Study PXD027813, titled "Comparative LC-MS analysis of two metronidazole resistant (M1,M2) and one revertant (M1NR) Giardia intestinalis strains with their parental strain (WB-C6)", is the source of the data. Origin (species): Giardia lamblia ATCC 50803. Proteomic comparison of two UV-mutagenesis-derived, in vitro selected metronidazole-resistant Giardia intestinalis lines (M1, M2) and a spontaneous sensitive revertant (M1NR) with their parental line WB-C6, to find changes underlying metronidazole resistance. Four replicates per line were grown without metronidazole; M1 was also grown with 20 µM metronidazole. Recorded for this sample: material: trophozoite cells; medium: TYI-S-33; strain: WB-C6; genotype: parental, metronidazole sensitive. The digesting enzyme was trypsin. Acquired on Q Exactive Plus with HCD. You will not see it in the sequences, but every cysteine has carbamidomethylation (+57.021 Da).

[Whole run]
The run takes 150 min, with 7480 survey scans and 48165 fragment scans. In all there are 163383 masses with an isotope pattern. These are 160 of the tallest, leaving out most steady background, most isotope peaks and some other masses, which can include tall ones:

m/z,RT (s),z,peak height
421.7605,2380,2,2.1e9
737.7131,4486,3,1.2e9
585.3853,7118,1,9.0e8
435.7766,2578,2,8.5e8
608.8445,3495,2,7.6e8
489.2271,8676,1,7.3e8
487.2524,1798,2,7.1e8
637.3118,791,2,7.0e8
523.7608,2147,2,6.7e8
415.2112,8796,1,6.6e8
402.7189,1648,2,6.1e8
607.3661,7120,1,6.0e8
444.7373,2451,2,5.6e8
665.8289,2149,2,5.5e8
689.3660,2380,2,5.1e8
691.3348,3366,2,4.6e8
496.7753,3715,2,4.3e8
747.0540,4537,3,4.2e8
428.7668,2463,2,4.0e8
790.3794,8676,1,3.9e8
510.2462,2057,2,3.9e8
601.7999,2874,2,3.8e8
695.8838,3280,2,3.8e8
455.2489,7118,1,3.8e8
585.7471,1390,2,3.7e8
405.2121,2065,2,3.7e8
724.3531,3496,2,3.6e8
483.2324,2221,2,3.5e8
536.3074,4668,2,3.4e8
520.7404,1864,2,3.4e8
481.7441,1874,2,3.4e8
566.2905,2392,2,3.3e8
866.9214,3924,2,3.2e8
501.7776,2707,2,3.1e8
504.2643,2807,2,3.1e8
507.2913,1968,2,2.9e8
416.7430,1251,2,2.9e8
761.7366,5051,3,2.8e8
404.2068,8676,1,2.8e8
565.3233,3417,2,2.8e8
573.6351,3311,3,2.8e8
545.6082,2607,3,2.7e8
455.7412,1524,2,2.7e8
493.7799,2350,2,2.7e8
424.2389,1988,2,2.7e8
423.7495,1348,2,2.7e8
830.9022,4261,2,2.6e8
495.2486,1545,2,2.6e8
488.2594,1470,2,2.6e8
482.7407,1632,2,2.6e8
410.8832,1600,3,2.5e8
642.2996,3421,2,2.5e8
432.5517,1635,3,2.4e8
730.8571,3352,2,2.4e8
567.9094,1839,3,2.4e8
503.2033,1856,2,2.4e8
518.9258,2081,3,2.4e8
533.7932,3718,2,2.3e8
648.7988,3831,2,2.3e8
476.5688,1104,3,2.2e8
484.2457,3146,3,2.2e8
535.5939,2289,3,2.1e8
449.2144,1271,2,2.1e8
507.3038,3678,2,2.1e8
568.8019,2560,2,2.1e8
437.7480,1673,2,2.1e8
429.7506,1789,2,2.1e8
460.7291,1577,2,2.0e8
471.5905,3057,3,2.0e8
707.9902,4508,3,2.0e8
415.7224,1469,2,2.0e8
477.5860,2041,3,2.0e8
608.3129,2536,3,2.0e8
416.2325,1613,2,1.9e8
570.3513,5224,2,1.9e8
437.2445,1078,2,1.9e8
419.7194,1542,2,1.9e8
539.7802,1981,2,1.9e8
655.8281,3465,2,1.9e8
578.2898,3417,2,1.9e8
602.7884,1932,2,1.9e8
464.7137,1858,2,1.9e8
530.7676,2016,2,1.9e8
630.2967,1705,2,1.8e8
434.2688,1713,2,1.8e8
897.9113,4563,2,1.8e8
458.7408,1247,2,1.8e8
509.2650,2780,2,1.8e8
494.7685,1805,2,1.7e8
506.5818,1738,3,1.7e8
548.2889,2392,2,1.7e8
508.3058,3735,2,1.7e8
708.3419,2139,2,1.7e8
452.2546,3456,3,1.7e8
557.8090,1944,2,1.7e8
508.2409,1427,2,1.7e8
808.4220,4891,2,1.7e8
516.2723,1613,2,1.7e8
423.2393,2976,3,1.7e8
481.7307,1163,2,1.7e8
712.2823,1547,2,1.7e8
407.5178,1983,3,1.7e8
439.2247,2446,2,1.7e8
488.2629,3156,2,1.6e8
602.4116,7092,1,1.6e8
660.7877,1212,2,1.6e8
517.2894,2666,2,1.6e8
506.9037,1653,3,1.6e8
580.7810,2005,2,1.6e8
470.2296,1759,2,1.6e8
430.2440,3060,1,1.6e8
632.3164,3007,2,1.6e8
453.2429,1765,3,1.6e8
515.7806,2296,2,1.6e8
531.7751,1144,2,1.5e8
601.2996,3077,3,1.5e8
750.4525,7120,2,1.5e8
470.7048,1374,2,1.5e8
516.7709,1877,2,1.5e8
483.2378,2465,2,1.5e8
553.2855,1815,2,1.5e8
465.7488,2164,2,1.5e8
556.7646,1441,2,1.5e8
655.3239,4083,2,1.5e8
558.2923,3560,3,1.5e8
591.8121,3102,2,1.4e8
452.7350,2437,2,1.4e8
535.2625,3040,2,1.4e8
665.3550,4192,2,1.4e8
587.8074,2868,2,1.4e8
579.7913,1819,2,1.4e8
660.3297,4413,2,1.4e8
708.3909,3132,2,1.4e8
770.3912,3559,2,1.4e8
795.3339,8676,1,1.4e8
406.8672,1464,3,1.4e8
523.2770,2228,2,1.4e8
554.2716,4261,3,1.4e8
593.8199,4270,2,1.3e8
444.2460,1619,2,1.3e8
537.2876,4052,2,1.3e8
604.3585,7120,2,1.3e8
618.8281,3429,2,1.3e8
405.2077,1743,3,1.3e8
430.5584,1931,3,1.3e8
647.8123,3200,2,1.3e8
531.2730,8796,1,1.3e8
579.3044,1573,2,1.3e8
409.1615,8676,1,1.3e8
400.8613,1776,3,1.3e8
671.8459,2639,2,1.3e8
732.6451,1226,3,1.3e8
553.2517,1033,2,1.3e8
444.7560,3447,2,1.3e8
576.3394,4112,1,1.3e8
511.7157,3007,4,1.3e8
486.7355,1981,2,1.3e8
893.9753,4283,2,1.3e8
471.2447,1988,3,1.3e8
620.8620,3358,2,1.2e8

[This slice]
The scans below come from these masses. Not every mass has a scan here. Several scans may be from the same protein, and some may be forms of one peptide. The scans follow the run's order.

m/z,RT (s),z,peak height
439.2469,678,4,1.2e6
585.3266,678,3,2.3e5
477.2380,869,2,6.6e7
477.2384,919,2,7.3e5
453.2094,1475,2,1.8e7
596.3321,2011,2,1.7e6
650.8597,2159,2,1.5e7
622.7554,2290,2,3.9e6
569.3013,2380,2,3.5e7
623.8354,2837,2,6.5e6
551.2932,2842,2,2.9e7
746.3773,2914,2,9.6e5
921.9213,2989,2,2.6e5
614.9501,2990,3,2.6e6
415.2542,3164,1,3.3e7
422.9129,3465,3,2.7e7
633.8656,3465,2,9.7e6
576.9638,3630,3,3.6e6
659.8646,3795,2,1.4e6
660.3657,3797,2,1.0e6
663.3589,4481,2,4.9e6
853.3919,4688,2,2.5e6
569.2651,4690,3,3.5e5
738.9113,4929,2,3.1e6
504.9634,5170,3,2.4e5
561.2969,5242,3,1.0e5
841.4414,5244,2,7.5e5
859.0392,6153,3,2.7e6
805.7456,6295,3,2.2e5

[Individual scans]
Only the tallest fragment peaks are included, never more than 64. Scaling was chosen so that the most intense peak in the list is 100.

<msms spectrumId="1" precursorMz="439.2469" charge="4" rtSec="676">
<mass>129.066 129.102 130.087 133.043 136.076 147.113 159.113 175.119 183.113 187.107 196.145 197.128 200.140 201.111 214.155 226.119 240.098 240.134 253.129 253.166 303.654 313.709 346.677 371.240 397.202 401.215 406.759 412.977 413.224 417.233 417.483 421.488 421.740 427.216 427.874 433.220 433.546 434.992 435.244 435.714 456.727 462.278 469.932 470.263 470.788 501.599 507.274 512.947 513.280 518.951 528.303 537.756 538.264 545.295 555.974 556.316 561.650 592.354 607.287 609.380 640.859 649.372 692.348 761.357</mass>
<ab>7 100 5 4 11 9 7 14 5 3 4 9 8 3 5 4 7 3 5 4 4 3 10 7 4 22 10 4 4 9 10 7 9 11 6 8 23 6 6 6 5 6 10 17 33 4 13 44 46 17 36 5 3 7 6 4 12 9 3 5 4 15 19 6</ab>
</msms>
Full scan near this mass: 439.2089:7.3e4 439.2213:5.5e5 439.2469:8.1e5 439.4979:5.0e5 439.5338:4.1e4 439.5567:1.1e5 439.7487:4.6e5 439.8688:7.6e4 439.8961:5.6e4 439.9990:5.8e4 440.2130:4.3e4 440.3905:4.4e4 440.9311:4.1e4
Fragment annotation:
175.119  y1 +R
371.240  y3 +PV
313.709  y5 2+ +VR
406.759  y7 2+ +SV
470.788  y8 2+ +Q
528.303  y9 2+ +D
592.354  y10 2+ +K
649.372  y11 2+ +N
518.951  y13 3+ +EQ
561.650  y14 3+ +K
421.488  y14 4+
200.140  b2 +AK
609.380  y5-NH3
462.278  y8-NH3 2+
640.859  y11-NH3 2+
183.113  b2-NH3
434.992  p-NH3 4+
421.740  y14 4+ isotope
435.244  p-NH3 4+ isotope
Suggested sequence: AKEQNKDQSVVRPVR (0.99)
Source protein: Ankyrin repeat protein 1 (GL50803_0017568, A0A644F7J0)

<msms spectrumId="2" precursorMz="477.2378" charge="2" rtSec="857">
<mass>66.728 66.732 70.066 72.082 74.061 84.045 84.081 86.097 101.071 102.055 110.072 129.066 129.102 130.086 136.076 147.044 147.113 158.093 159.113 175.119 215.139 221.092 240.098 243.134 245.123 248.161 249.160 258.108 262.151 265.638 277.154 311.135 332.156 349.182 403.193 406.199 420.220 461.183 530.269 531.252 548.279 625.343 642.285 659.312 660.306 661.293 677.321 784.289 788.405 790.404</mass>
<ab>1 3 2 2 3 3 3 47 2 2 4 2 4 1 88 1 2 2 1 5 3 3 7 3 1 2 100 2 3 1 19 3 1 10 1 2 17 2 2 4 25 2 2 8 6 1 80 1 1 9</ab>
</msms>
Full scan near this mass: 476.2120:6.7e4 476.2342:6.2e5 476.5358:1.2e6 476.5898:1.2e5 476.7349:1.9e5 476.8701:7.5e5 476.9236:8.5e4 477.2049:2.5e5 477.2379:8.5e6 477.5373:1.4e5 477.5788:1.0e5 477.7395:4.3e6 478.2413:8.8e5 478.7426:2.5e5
Fragment annotation:
175.119  y1 +R
262.151  y2 +S
349.182  y3 +S
420.220  y4 +A
548.279  y5 +Q
677.321  y6 +E
790.404  y7 +I
277.154  b2 +YI
406.199  b3 +E
158.093  y1-NH3
245.123  y2-NH3
332.156  y3-NH3
403.193  y4-NH3
530.269  y5-H2O
531.252  y5-NH3
265.638  y5-H2O 2+
659.312  y6-H2O
249.160  a2
215.139  int. IE-CO
240.098  int. EQ-H2O
243.134  int. IE
258.108  int. EQ
84.045  imm E-H2O
86.097  imm L/I
101.071  imm Q
102.055  imm E
136.076  imm Y
Suggested sequence: YIEQASSR (0.99)
Source protein: Ribosomal protein L19 (GL50803_0016431, A8BH61)

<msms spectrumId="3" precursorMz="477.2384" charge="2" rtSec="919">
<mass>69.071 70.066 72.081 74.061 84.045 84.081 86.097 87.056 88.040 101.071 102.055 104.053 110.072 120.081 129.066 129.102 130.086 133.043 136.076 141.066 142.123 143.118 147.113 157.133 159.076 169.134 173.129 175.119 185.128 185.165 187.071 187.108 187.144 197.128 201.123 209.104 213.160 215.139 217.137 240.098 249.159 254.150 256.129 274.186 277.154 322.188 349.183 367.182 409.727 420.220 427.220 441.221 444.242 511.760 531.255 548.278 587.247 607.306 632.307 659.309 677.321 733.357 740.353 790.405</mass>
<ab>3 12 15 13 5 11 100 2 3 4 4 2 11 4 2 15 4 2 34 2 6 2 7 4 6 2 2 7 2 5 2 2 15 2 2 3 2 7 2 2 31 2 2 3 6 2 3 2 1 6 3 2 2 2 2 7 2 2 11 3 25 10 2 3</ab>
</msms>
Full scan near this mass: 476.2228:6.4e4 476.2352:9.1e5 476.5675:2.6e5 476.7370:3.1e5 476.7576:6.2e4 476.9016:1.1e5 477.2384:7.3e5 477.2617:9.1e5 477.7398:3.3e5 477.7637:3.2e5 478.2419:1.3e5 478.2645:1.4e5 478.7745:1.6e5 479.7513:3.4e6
The same precursor as scan 2. The peaks in common include that scan's b2, y1, y3, y4, y5, y6 and y7.
Fragment annotation:
175.119  y1 +R
349.183  y3 +SS
420.220  y4 +A
548.278  y5 +Q
677.321  y6 +E
790.405  y7 +I
277.154  b2 +YI
531.255  y5-NH3
659.309  y6-H2O
249.159  a2
141.066  int. AS-H2O
159.076  int. AS
84.045  imm E-H2O
86.097  imm L/I
101.071  imm Q
102.055  imm E
136.076  imm Y
Suggested sequence: YIEQASSR (0.99)
Source protein: Ribosomal protein L19 (GL50803_0016431, A8BH61)

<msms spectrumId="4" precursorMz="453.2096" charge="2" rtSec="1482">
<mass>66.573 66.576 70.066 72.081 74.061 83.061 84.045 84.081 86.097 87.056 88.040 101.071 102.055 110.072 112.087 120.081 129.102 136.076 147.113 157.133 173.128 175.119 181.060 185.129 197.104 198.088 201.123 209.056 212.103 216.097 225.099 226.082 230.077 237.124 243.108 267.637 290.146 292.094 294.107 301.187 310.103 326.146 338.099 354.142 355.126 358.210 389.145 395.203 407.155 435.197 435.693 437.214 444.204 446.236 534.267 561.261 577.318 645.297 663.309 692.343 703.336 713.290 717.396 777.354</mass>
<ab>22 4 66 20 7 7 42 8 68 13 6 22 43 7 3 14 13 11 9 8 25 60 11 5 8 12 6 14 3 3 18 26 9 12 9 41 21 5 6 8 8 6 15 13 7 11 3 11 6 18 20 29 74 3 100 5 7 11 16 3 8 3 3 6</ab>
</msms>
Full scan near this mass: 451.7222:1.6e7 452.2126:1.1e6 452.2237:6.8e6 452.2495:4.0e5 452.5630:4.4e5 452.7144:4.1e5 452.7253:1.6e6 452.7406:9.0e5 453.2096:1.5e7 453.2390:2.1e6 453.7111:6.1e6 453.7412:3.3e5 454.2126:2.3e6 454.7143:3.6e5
Fragment annotation:
175.119  y1 +R
290.146  y2 +D
437.214  y3 +F
534.267  y4 +P
267.637  y4 2+
663.309  y5 +E
777.354  y6 +N
243.108  b2 +QN
645.297  y5-H2O
225.099  b2-H2O
226.082  b2-NH3
354.142  b3-H2O
355.126  b3-NH3
713.290  b6-H2O
101.071  a1
444.204  p-H2O 2+
70.066  imm P
84.045  imm E-H2O
87.056  imm N
88.040  imm D
102.055  imm E
112.087  imm R-NH3
120.081  imm F
Suggested sequence: QNEPFDR (0.99)
Source protein: Ankyrin repeat protein 1 (GL50803_0017568, A0A644F7J0)

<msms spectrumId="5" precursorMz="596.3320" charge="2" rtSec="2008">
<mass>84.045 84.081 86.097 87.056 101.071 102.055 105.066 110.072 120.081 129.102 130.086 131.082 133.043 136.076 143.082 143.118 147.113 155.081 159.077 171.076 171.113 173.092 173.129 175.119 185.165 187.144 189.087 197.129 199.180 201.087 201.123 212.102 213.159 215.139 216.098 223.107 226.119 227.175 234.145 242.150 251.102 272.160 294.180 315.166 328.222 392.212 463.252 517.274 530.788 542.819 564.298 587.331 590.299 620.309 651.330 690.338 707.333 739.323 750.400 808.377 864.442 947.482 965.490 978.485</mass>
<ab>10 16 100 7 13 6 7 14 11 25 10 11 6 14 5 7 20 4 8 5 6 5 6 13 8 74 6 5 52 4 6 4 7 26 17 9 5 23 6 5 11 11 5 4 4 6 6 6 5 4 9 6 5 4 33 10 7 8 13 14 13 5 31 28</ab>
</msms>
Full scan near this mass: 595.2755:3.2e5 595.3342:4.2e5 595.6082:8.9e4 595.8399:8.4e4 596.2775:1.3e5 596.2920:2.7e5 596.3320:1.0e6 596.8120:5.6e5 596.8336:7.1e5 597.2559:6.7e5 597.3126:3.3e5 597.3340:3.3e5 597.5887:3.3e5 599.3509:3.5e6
Fragment annotation:
147.113  y1 +K
234.145  y2 +S
392.212  y4 +GT
463.252  y5 +A
564.298  y6 +T
651.330  y7 +S
750.400  y8 +V
864.442  y9 +N
965.490  y10 +T
227.175  b2 +LL
328.222  b3 +T
129.102  y1-H2O
130.086  y1-NH3
947.482  y10-H2O
530.788  y11-H2O 2+
199.180  a2
587.331  p-H2O 2+
131.082  int. GT-CO
155.081  int. TA-H2O
159.077  int. GT
171.076  int. ST-H2O
173.092  int. TA
187.144  int. LT-CO
189.087  int. ST
197.129  int. LT-H2O
215.139  int. LT
216.098  int. TN
315.166  int. TNV
84.081  imm K-NH3
86.097  imm L/I
87.056  imm N
Suggested sequence: LLTNVSTAGTSK (0.99)
Source protein: Uncharacterized protein (GL50803_0015089, A8B2W8)

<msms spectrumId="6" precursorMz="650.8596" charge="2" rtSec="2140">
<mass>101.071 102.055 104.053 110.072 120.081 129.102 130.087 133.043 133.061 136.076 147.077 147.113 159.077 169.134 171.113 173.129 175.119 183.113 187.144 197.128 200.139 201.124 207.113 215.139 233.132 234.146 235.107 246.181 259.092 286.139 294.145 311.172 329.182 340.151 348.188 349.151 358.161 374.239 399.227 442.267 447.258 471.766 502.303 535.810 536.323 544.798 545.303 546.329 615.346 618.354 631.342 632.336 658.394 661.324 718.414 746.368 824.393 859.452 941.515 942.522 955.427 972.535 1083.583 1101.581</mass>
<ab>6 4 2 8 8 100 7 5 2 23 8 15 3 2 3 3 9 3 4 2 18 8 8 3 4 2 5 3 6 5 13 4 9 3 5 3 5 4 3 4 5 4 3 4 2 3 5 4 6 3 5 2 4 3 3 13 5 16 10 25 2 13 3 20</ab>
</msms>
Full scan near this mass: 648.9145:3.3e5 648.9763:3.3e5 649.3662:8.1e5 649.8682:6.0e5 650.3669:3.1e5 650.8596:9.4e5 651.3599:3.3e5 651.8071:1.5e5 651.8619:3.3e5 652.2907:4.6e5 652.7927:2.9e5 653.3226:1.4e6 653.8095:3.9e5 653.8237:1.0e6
Fragment annotation:
147.113  y1 +K
374.239  y4 +GGL
502.303  y5 +Q
631.342  y6 +E
746.368  y7 +D
859.452  y8 +L
972.535  y9 +L
1101.581  y10 +E
615.346  y11 2+ +K
200.139  b2 +AK
329.182  b3 +E
442.267  b4 +L
129.102  y1-H2O
130.087  y1-NH3
183.113  b2-NH3
311.172  b3-H2O
340.151  int. LDE-H2O
358.161  int. LDE
101.071  imm Q
102.055  imm E
Suggested sequence: AKELLDEQGGLK (0.99)
Source protein: Ankyrin repeat protein 1 (GL50803_0017568, A0A644F7J0)

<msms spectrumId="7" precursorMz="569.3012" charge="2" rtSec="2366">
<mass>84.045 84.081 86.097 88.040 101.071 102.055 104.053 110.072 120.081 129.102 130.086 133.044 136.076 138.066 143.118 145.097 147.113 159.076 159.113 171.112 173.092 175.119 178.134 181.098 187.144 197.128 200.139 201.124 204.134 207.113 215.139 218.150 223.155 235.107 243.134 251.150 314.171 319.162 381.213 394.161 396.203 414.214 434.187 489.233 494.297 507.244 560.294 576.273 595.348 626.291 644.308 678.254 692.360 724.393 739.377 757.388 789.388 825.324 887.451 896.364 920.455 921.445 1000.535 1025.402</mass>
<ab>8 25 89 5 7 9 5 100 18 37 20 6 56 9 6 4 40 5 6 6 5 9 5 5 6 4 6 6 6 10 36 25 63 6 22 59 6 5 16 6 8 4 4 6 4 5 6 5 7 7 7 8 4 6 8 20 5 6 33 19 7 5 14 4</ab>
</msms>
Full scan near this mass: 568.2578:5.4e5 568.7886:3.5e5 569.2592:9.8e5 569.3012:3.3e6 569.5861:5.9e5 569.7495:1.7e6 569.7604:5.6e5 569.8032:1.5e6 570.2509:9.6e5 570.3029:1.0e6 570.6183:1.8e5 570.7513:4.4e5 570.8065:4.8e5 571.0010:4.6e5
Fragment annotation:
147.113  y1 +K
218.150  y2 +A
381.213  y3 +Y
494.297  y4 +L
595.348  y5 +T
724.393  y6 +E
887.451  y7 +Y
1000.535  y8 +L
251.150  b2 +HL
414.214  b3 +Y
644.308  b5 +ET
757.388  b6 +L
920.455  b7 +Y
129.102  y1-H2O
130.086  y1-NH3
200.139  y2-H2O
201.124  y2-NH3
396.203  b3-H2O
626.291  b5-H2O
739.377  b6-H2O
223.155  a2
560.294  p-H2O 2+
187.144  int. TL-CO
197.128  int. TL-H2O
207.113  int. YA-CO
215.139  int. TL
235.107  int. YA
394.161  int. YET
507.244  int. LYET
84.045  imm E-H2O
84.081  imm K-NH3
86.097  imm L/I
102.055  imm E
110.072  imm H
136.076  imm Y
Suggested sequence: HLYETLYAK (0.99)
Source protein: Ribosomal protein L19 (GL50803_0016431, A8BH61)

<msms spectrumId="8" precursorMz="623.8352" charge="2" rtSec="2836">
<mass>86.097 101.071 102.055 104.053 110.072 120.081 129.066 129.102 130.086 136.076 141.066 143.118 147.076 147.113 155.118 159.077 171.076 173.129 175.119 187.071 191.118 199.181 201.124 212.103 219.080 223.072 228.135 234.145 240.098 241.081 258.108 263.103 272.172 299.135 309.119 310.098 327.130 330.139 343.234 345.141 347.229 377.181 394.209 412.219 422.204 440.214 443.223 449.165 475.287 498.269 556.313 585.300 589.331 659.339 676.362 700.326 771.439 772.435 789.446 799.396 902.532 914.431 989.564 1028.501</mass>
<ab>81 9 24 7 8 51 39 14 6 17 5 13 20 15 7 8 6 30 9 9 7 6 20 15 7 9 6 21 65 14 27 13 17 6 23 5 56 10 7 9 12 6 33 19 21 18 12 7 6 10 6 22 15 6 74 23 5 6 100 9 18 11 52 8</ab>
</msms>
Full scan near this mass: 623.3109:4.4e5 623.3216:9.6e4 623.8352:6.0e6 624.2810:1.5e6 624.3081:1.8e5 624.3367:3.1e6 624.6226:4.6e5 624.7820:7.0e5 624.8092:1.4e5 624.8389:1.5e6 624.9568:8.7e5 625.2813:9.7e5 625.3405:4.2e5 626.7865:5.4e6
Fragment annotation:
147.113  y1 +K
234.145  y2 +S
347.229  y3 +L
475.287  y4 +Q
589.331  y5 +N
676.362  y6 +S
789.446  y7 +L
902.532  y8 +I
989.564  y9 +S
258.108  b2 +EQ
345.141  b3 +S
129.102  y1-H2O
130.086  y1-NH3
659.339  y6-NH3
771.439  y7-H2O
240.098  b2-H2O
241.081  b2-NH3
327.130  b3-H2O
440.214  b4-H2O
102.055  a1
173.129  int. SI-CO
201.124  int. SI
330.139  int. SNQ
443.223  int. LSNQ
86.097  imm L/I
101.071  imm Q
Suggested sequence: EQSILSNQLSK (0.99)
Source protein: Ankyrin repeat protein 1 (GL50803_0017568, A0A644F7J0)

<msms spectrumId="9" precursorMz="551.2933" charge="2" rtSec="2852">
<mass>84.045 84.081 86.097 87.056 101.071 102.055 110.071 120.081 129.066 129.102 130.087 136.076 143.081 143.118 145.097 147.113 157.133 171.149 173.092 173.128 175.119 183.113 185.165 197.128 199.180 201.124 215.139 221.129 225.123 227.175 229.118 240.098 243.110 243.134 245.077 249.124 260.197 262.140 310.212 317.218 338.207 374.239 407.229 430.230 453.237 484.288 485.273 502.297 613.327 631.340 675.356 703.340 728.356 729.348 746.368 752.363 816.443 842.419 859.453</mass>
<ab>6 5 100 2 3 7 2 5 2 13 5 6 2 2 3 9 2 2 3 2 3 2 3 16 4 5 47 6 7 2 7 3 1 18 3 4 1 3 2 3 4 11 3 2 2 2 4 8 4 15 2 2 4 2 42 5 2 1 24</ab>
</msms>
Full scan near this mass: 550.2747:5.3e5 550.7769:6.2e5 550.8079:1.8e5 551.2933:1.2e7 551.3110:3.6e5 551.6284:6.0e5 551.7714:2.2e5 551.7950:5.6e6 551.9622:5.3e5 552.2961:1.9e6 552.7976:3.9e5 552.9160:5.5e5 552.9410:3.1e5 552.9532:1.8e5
Against scan 6, this peptide measures about 199.13 Da lighter. Recurring here: that scan's y1, y4, y5, y6, y7 and y8. Moved by the same mass: that scan's b4 to 243.134 (b2 here).
Fragment annotation:
147.113  y1 +K
260.197  y2 +L
317.218  y3 +G
374.239  y4 +G
502.297  y5 +Q
631.340  y6 +E
746.368  y7 +D
859.453  y8 +L
430.230  y8 2+
243.134  b2 +EL
129.102  y1-H2O
130.087  y1-NH3
485.273  y5-NH3
613.327  y6-H2O
729.348  y7-NH3
842.419  y8-NH3
225.123  b2-H2O
338.207  b3-H2O
453.237  b4-H2O
102.055  a1
215.139  a2
199.180  int. LL-CO
201.124  int. LD-CO
227.175  int. LL
229.118  int. LD
243.110  int. QGG
245.077  int. DE
84.045  imm E-H2O
84.081  imm K-NH3
86.097  imm L/I
101.071  imm Q
Suggested sequence: ELLDEQGGLK (0.99)
Source protein: Ankyrin repeat protein 1 (GL50803_0017568, A0A644F7J0)

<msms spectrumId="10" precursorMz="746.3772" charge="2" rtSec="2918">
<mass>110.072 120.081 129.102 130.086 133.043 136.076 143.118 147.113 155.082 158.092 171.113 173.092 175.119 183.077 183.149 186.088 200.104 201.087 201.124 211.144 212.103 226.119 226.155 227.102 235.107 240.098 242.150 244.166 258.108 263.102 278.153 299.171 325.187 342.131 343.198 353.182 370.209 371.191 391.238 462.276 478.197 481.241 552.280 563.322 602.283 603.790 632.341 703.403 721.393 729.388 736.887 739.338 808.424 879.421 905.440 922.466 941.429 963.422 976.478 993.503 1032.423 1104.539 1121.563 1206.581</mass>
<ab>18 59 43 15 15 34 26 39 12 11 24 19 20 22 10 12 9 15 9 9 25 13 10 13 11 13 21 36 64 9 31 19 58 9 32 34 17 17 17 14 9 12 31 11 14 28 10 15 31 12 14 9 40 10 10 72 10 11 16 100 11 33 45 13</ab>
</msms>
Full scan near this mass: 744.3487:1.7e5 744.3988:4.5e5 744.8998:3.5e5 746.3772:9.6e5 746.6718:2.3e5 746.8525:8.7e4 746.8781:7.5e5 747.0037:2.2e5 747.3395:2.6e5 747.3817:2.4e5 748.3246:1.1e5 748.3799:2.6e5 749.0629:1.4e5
Fragment annotation:
147.113  y1 +K
278.153  y2 +M
391.238  y3 +L
462.276  y4 +A
563.322  y5 +T
721.393  y7 +GT
808.424  y8 +S
922.466  y9 +N
993.503  y10 +A
1121.563  y11 +Q
201.087  b2 +EA
258.108  b3 +G
371.191  b4 +L
129.102  y1-H2O
130.086  y1-NH3
905.440  y9-NH3
976.478  y10-NH3
1104.539  y11-NH3
183.077  b2-H2O
240.098  b3-H2O
353.182  b4-H2O
481.241  b5-H2O
552.280  b6-H2O
173.092  a2
343.198  a4
143.118  int. GL-CO
158.092  int. AN-CO
171.113  int. GL
186.088  int. AN
200.104  int. QA
242.150  int. LQ
299.171  int. GLQ
370.209  int. AGLQ
Suggested sequence: EAGLQANSGTTALMK (0.99)
Source protein: Ankyrin repeat protein 1 (GL50803_0017568, A0A644F7J0)

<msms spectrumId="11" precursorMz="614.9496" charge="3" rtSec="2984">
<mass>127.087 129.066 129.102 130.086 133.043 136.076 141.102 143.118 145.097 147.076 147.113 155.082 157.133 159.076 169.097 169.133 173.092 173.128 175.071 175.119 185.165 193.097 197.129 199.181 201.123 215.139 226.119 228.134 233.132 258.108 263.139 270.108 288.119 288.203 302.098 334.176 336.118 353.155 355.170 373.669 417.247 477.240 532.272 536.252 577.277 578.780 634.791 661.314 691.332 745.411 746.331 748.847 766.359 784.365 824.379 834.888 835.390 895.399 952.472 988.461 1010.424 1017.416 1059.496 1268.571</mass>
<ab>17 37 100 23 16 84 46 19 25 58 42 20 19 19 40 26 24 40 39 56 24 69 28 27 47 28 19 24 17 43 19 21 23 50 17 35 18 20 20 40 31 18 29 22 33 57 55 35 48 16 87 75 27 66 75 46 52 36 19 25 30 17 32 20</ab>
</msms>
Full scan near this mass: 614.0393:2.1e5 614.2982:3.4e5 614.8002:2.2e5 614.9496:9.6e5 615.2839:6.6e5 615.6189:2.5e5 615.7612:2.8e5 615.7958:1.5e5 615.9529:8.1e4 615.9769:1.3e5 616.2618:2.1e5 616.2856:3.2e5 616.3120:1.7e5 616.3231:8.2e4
Fragment annotation:
175.119  y1 +R
288.203  y2 +L
417.247  y3 +E
532.272  y4 +D
661.314  y5 +E
824.379  y6 +Y
952.472  y7 +K
577.277  y9 2+ +SN
1268.571  y10 +D
634.791  y10 2+
691.332  y11 2+ +I
748.847  y12 2+ +D
784.365  y13 2+ +A
834.888  y14 2+ +T
175.071  b2 +SS
258.108  b3-H2O
147.076  a2
270.108  int. TAD-H2O
288.119  int. TAD
136.076  imm Y
835.390  y14 2+ isotope
Suggested sequence: SSTADIDSNKYEDELR (0.99)
Source protein: Ankyrin repeat protein 1 (GL50803_0017568, A0A644F7J0)

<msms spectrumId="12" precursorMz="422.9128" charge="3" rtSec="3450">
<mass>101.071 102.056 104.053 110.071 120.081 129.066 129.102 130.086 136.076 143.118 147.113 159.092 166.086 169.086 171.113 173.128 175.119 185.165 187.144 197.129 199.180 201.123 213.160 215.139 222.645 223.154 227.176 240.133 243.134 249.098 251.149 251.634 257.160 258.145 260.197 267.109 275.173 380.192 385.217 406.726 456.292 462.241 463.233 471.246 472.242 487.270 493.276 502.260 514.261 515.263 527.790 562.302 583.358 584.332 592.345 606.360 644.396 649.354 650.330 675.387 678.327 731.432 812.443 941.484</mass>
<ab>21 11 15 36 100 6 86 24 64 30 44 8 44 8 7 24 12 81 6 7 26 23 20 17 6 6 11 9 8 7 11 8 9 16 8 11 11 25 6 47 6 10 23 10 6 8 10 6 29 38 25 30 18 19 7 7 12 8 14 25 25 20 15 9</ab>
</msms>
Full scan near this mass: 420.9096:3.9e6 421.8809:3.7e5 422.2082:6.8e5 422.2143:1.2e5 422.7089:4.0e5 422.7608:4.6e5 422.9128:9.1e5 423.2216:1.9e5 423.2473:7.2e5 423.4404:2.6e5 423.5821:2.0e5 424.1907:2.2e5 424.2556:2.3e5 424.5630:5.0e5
Fragment annotation:
147.113  y1 +K
275.173  y2 +Q
463.233  y4 +GM
562.302  y5 +V
675.387  y6 +I
812.443  y7 +H
406.726  y7 2+
941.484  y8 +E
471.246  y8 2+
527.790  y9 2+ +L
584.332  y10 2+ +L
213.160  b2 +VL
592.345  b5 +LEH
129.102  y1-H2O
130.086  y1-NH3
257.160  y2-H2O
258.145  y2-NH3
462.241  y8-H2O 2+
185.165  a2
380.192  int. LEH
493.276  int. LLEH
101.071  imm Q
102.056  imm E
104.053  imm M
110.071  imm H
Suggested sequence: VLLEHIVGMQK (0.99)
Source protein: Ribosomal protein L19 (GL50803_0016431, A8BH61)

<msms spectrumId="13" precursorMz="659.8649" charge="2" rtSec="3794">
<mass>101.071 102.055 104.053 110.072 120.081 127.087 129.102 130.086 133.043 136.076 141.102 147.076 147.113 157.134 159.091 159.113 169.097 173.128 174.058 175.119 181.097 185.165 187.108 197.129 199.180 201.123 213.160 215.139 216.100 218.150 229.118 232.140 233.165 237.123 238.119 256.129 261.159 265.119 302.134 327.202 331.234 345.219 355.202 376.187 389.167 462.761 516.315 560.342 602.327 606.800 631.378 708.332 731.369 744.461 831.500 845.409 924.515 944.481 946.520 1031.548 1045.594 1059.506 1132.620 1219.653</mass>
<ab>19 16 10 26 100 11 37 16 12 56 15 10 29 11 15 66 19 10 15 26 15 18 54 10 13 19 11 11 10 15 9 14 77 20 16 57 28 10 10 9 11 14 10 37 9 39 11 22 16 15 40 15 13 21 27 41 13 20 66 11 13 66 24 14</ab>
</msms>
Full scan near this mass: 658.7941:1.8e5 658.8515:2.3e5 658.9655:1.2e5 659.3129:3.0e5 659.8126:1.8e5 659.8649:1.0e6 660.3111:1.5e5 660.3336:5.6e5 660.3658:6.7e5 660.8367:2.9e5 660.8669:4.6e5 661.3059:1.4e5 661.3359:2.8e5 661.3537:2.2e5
Fragment annotation:
147.113  y1 +K
218.150  y2 +A
331.234  y3 +L
560.342  y5 +TQ
631.378  y6 +A
744.461  y7 +L
831.500  y8 +S
946.520  y9 +D
1045.594  y10 +V
1132.620  y11 +S
1219.653  y12 +S
187.108  b2 +VS
129.102  y1-H2O
130.086  y1-NH3
201.123  y2-NH3
169.097  b2-H2O
256.129  b3-H2O
159.113  a2
302.134  int. SVD
389.167  int. SSVD
101.071  imm Q
Suggested sequence: VSSVDSLATQLAK (0.99)
Source protein: Pescadillo homolog (GL50803_0016313, A8BZA6)

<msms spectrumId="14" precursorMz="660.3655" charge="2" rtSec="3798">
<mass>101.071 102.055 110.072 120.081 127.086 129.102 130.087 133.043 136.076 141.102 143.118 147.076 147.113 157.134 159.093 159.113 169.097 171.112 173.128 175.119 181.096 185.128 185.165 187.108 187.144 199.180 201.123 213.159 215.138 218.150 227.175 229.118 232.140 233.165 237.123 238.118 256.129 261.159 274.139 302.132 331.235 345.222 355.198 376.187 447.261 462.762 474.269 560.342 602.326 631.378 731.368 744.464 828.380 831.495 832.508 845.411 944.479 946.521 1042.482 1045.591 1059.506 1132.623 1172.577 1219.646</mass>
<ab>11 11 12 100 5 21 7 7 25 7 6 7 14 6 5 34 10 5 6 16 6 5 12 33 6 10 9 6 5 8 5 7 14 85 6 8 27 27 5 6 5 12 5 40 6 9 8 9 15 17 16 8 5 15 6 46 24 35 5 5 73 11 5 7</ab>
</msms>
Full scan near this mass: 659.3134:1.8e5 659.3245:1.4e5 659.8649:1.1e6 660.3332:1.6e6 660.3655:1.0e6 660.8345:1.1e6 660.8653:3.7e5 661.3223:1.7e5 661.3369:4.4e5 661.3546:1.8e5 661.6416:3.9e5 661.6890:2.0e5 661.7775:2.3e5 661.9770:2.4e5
Fragment annotation:
147.113  y1 +K
218.150  y2 +A
331.235  y3 +L
560.342  y5 +TQ
631.378  y6 +A
744.464  y7 +L
831.495  y8 +S
946.521  y9 +D
1045.591  y10 +V
1132.623  y11 +S
1219.646  y12 +S
187.108  b2 +VS
274.139  b3 +S
129.102  y1-H2O
130.087  y1-NH3
201.123  y2-NH3
169.097  b2-H2O
256.129  b3-H2O
355.198  b4-H2O
159.113  a2
302.132  int. SVD
101.071  imm Q
Suggested sequence: VSSVDSLATQLAK isolated at M+1 (0.99)
Source protein: Pescadillo homolog (GL50803_0016313, A8BZA6)

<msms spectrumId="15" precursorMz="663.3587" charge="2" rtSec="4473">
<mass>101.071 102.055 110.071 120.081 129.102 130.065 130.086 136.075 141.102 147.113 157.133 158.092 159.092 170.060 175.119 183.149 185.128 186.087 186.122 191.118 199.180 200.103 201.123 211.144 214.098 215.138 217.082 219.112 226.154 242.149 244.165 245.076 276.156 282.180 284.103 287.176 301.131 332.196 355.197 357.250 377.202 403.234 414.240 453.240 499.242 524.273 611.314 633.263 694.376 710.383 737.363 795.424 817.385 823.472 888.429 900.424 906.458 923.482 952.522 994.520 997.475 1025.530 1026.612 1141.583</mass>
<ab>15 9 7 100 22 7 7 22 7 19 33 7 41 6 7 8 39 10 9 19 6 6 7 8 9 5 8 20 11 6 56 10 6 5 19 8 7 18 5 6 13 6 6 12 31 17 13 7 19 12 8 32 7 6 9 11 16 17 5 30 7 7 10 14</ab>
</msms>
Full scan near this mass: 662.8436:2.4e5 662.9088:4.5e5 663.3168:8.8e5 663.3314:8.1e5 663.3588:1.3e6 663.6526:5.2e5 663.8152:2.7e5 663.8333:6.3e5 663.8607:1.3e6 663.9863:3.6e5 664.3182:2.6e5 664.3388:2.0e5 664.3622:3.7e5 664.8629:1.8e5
Fragment annotation:
147.113  y1 +K
276.156  y2 +E
377.202  y3 +T
524.273  y4 +F
694.376  y6 +GI
795.424  y7 +T
923.482  y8 +Q
994.520  y9 +A
1141.583  y10 +F
185.128  b2 +LA
332.196  b3 +F
403.234  b4 +A
129.102  y1-H2O
130.086  y1-NH3
906.458  y8-NH3
453.240  y8-H2O 2+
157.133  a2
191.118  int. AF-CO
200.103  int. AQ
219.112  int. AF
101.071  imm Q
102.055  imm E
120.081  imm F
Suggested sequence: LAFAQTGIFTEK (0.99)
Source protein: Ribosomal protein L19 (GL50803_0016431, A8BH61)

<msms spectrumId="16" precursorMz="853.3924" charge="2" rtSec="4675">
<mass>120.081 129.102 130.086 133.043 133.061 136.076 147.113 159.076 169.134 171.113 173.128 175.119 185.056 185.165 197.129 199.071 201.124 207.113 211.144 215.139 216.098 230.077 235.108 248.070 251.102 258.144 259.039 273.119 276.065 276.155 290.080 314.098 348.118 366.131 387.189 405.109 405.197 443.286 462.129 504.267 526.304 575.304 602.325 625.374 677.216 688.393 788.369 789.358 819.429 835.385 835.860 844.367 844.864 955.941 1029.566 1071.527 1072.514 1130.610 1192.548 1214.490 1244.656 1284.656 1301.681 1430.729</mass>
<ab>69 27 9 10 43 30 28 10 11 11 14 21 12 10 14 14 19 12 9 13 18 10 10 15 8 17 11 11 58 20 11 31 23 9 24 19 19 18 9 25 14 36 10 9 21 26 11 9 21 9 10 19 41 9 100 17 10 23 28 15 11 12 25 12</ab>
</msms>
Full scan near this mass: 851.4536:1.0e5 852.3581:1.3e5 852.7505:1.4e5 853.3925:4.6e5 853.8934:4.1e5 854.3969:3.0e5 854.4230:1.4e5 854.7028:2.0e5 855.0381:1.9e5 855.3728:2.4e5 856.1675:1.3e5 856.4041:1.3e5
Fragment annotation:
147.113  y1 +K
276.155  y2 +E
405.197  y3 +E
504.267  y4 +V
575.304  y5 +A
688.393  y6 +L
819.429  y7 +M
1029.566  y9 +PL
1130.610  y10 +T
1244.656  y11 +N
1301.681  y12 +G
1430.729  y13 +E
276.065  b2 +DC
405.109  b3 +E
462.129  b4 +G
677.216  b6 +NT
129.102  y1-H2O
130.086  y1-NH3
258.144  y2-H2O
387.189  y3-H2O
1284.656  y12-NH3
248.070  a2
171.113  int. AV
211.144  int. PL
216.098  int. NT
273.119  int. GNT
290.080  int. CE
526.304  int. PLMLA
625.374  int. PLMLAV
133.043  imm C(cam)
Suggested sequence: DCEGNTPLMLAVEEK (0.99)
Source protein: Ankyrin repeat protein 1 (GL50803_0017568, A0A644F7J0)

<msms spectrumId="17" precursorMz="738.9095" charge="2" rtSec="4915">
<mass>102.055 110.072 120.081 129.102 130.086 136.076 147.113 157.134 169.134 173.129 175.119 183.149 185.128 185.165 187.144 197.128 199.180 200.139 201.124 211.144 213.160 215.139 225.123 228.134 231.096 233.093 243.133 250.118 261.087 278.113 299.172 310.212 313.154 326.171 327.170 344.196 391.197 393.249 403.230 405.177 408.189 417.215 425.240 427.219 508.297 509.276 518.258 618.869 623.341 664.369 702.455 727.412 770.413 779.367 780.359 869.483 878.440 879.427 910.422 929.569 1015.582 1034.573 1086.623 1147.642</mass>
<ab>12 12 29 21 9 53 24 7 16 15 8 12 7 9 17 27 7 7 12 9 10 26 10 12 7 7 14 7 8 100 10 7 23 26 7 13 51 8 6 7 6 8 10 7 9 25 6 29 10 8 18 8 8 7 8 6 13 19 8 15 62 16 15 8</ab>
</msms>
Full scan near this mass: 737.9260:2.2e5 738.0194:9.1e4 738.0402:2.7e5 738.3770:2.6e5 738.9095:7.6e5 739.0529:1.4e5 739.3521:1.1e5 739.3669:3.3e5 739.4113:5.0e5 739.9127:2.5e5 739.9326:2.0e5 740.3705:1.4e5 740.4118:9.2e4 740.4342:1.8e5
Fragment annotation:
147.113  y1 +K
393.249  y3 +FV
702.455  y6 +PLV
1015.582  y9 +PSE
508.297  y9 2+
1086.623  y10 +A
278.113  b2 +YN
391.197  b3 +L
129.102  y1-H2O
130.086  y1-NH3
261.087  b2-NH3
250.118  a2
299.172  int. NLA
310.212  int. PLV
427.219  int. SEPL
623.341  int. PSEPLV
102.055  imm E
120.081  imm F
136.076  imm Y
Suggested sequence: YNLAPSEPLVFVK (0.99)
Source protein: Serine/threonine-protein phosphatase (GL50803_0031309, A8BQ55)

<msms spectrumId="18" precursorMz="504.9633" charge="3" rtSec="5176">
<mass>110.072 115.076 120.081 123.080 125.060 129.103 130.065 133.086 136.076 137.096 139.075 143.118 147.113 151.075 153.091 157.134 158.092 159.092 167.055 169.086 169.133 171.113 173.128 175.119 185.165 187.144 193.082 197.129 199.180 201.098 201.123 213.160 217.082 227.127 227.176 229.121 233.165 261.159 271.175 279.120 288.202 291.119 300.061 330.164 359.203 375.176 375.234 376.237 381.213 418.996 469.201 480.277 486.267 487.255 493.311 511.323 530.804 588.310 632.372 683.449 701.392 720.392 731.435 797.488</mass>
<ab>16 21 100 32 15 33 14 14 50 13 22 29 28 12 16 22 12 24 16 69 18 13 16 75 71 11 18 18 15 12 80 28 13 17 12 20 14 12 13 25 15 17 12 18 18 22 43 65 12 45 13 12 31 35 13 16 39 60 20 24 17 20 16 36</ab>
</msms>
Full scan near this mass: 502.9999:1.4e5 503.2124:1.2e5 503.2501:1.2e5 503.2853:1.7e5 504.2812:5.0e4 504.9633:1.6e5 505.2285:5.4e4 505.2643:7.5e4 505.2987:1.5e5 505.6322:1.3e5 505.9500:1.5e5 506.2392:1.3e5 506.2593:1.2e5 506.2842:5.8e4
Fragment annotation:
175.119  y1 +R
359.203  y3 +SP
588.310  y5 +TQ
701.392  y6 +L
511.323  b5
158.092  y1-NH3
381.213  b4-NH3
493.311  b5-H2O
Suggested sequence: QLVGLISTLTQSPR (0.45); QLVGLLSTLTQSPR (0.45)
Source protein: Uncharacterized protein (GL50803_0015089, A8B2W8)

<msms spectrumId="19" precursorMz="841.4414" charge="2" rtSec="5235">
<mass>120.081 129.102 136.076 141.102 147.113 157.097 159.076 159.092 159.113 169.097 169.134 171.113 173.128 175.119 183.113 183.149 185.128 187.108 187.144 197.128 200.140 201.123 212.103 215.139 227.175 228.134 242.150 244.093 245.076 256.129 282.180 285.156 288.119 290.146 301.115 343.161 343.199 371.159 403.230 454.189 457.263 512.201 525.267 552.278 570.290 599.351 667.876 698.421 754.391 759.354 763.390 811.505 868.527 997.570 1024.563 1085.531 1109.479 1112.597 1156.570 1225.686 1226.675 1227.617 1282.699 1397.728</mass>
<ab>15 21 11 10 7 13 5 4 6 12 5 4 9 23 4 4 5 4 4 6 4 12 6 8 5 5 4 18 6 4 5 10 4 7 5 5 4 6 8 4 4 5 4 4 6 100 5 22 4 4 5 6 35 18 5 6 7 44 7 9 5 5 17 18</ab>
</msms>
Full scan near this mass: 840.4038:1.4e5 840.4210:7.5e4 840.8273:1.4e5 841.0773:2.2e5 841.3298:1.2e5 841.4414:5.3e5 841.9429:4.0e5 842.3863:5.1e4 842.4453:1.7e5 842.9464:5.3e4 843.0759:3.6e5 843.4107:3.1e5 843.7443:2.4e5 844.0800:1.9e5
Fragment annotation:
175.119  y1 +R
290.146  y2 +D
403.230  y3 +L
599.351  y5 +PV
698.421  y6 +V
811.505  y7 +L
868.527  y8 +G
997.570  y9 +E
1112.597  y10 +D
1225.686  y11 +L
1282.699  y12 +G
1397.728  y13 +D
763.390  y14 2+ +Q
157.097  b2 +GV
285.156  b3 +Q
570.290  b6 +DGL
754.391  y14-H2O 2+
552.278  b6-H2O
129.102  a2
169.134  int. VP-CO
171.113  int. GL
197.128  int. VP
200.140  int. VQ-CO
228.134  int. VQ
244.093  int. QD
245.076  int. DE
301.115  int. QDG
343.161  int. VQD
Suggested sequence: GVQDGLDEGLVPVLDR (0.99)
Source protein: Uncharacterized protein (GL50803_0015089, A8B2W8)

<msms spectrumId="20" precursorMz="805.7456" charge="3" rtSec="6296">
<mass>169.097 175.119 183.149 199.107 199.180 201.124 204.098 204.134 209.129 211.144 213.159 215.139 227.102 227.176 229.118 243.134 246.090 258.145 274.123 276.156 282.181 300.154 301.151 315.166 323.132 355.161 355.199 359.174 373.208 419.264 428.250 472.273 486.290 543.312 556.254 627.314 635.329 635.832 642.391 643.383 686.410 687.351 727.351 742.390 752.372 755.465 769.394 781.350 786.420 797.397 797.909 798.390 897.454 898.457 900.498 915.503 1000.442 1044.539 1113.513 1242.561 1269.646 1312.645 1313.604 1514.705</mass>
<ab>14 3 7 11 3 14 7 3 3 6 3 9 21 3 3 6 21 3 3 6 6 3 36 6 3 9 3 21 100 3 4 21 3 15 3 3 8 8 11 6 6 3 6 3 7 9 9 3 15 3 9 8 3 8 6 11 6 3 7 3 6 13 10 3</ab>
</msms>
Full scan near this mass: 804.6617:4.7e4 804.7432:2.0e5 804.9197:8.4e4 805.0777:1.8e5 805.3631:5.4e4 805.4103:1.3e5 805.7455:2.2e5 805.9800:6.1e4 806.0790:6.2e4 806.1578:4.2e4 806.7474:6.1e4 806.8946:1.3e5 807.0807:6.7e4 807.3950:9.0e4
Fragment annotation:
276.156  y2 +EK
373.208  y3 +P
472.273  y4 +V
543.312  y5 +A
642.391  y6 +V
755.465  y7 +L
915.503  y8 +C
1269.646  y11 +PEQ
635.329  y11 2+
246.090  b2 +MN
359.174  b3 +L
687.351  b6 +LSQ
786.420  b7 +V
258.145  y2-H2O
355.199  y3-H2O
898.457  y8-NH3
769.394  b7-NH3
199.107  int. PE-CO
199.180  int. LL-CO
201.124  int. LS
213.159  int. VI
215.139  int. IE-CO
227.102  int. PE
227.176  int. LL
243.134  int. IE
274.123  int. CL
315.166  int. SQV
355.161  int. PEQ
428.250  int. NLLS
635.832  y11 2+ isotope
Suggested sequence: MNLLSQVIEDPEQCLVAVPEK isolated at M+3 (0.98)
Source protein: Serine/threonine-protein phosphatase (GL50803_0031309, A8BQ55)

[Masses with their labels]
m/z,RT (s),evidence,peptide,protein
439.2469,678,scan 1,AKEQNKDQSVVRPVR,Ankyrin repeat protein 1 (A0A644F7J0)
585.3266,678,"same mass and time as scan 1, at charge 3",AKEQNKDQSVVRPVR,Ankyrin repeat protein 1 (A0A644F7J0)
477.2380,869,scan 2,YIEQASSR,Ribosomal protein L19 (A8BH61)
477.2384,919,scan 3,YIEQASSR,Ribosomal protein L19 (A8BH61)
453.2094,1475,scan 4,QNEPFDR,Ankyrin repeat protein 1 (A0A644F7J0)
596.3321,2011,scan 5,LLTNVSTAGTSK,Uncharacterized protein (A8B2W8)
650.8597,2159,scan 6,AKELLDEQGGLK,Ankyrin repeat protein 1 (A0A644F7J0)
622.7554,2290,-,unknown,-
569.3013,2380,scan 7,HLYETLYAK,Ribosomal protein L19 (A8BH61)
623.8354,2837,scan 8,EQSILSNQLSK,Ankyrin repeat protein 1 (A0A644F7J0)
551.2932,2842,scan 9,ELLDEQGGLK,Ankyrin repeat protein 1 (A0A644F7J0)
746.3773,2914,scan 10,EAGLQANSGTTALMK,Ankyrin repeat protein 1 (A0A644F7J0)
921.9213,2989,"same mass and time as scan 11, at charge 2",SSTADIDSNKYEDELR,Ankyrin repeat protein 1 (A0A644F7J0)
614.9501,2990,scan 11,SSTADIDSNKYEDELR,Ankyrin repeat protein 1 (A0A644F7J0)
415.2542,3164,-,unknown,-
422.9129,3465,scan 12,VLLEHIVGMQK,Ribosomal protein L19 (A8BH61)
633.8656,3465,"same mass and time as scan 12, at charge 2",VLLEHIVGMQK,Ribosomal protein L19 (A8BH61)
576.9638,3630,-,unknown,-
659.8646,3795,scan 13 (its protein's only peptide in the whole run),VSSVDSLATQLAK,Pescadillo homolog (A8BZA6) (rests on one peptide)
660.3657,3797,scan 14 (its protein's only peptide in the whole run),VSSVDSLATQLAK isolated at M+1,Pescadillo homolog (A8BZA6) (rests on one peptide)
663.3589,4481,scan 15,LAFAQTGIFTEK,Ribosomal protein L19 (A8BH61)
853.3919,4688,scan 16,DCEGNTPLMLAVEEK,Ankyrin repeat protein 1 (A0A644F7J0)
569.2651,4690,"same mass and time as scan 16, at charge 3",DCEGNTPLMLAVEEK,Ankyrin repeat protein 1 (A0A644F7J0)
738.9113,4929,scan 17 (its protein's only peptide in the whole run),YNLAPSEPLVFVK,Serine/threonine-protein phosphatase (A8BQ55) (rests on one peptide)
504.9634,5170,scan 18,QLVGLISTLTQSPR (I or L uncertain),Uncharacterized protein (A8B2W8)
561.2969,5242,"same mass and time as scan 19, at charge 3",GVQDGLDEGLVPVLDR,Uncharacterized protein (A8B2W8)
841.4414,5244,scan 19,GVQDGLDEGLVPVLDR,Uncharacterized protein (A8B2W8)
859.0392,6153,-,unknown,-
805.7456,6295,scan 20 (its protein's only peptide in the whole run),MNLLSQVIEDPEQCLVAVPEK isolated at M+3,Serine/threonine-protein phosphatase (A8BQ55) (rests on one peptide)

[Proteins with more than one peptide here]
- Scans 1, 4, 6, 8, 9, 10, 11 and 16: 8 peptides of Ankyrin repeat protein 1 (GL50803_0017568, A0A644F7J0). These scans cover residues 226-241, 267-292, 317-338, 343-354 and 381-395 of its 504 residues.
- Scans 2, 3, 7, 12 and 15: 4 peptides of Ribosomal protein L19 (GL50803_0016431, A8BH61). These scans cover residues 31-38, 118-126, 137-147 and 182-193 of its 196 residues.
- Scans 5, 18 and 19: 3 peptides of Uncharacterized protein (GL50803_0015089, A8B2W8). These scans cover residues 123-164 of its 228 residues.
- Scans 17 and 20: 2 peptides of Serine/threonine-protein phosphatase (GL50803_0031309, A8BQ55). These scans cover residues 462-474 and 520-540 of its 726 residues.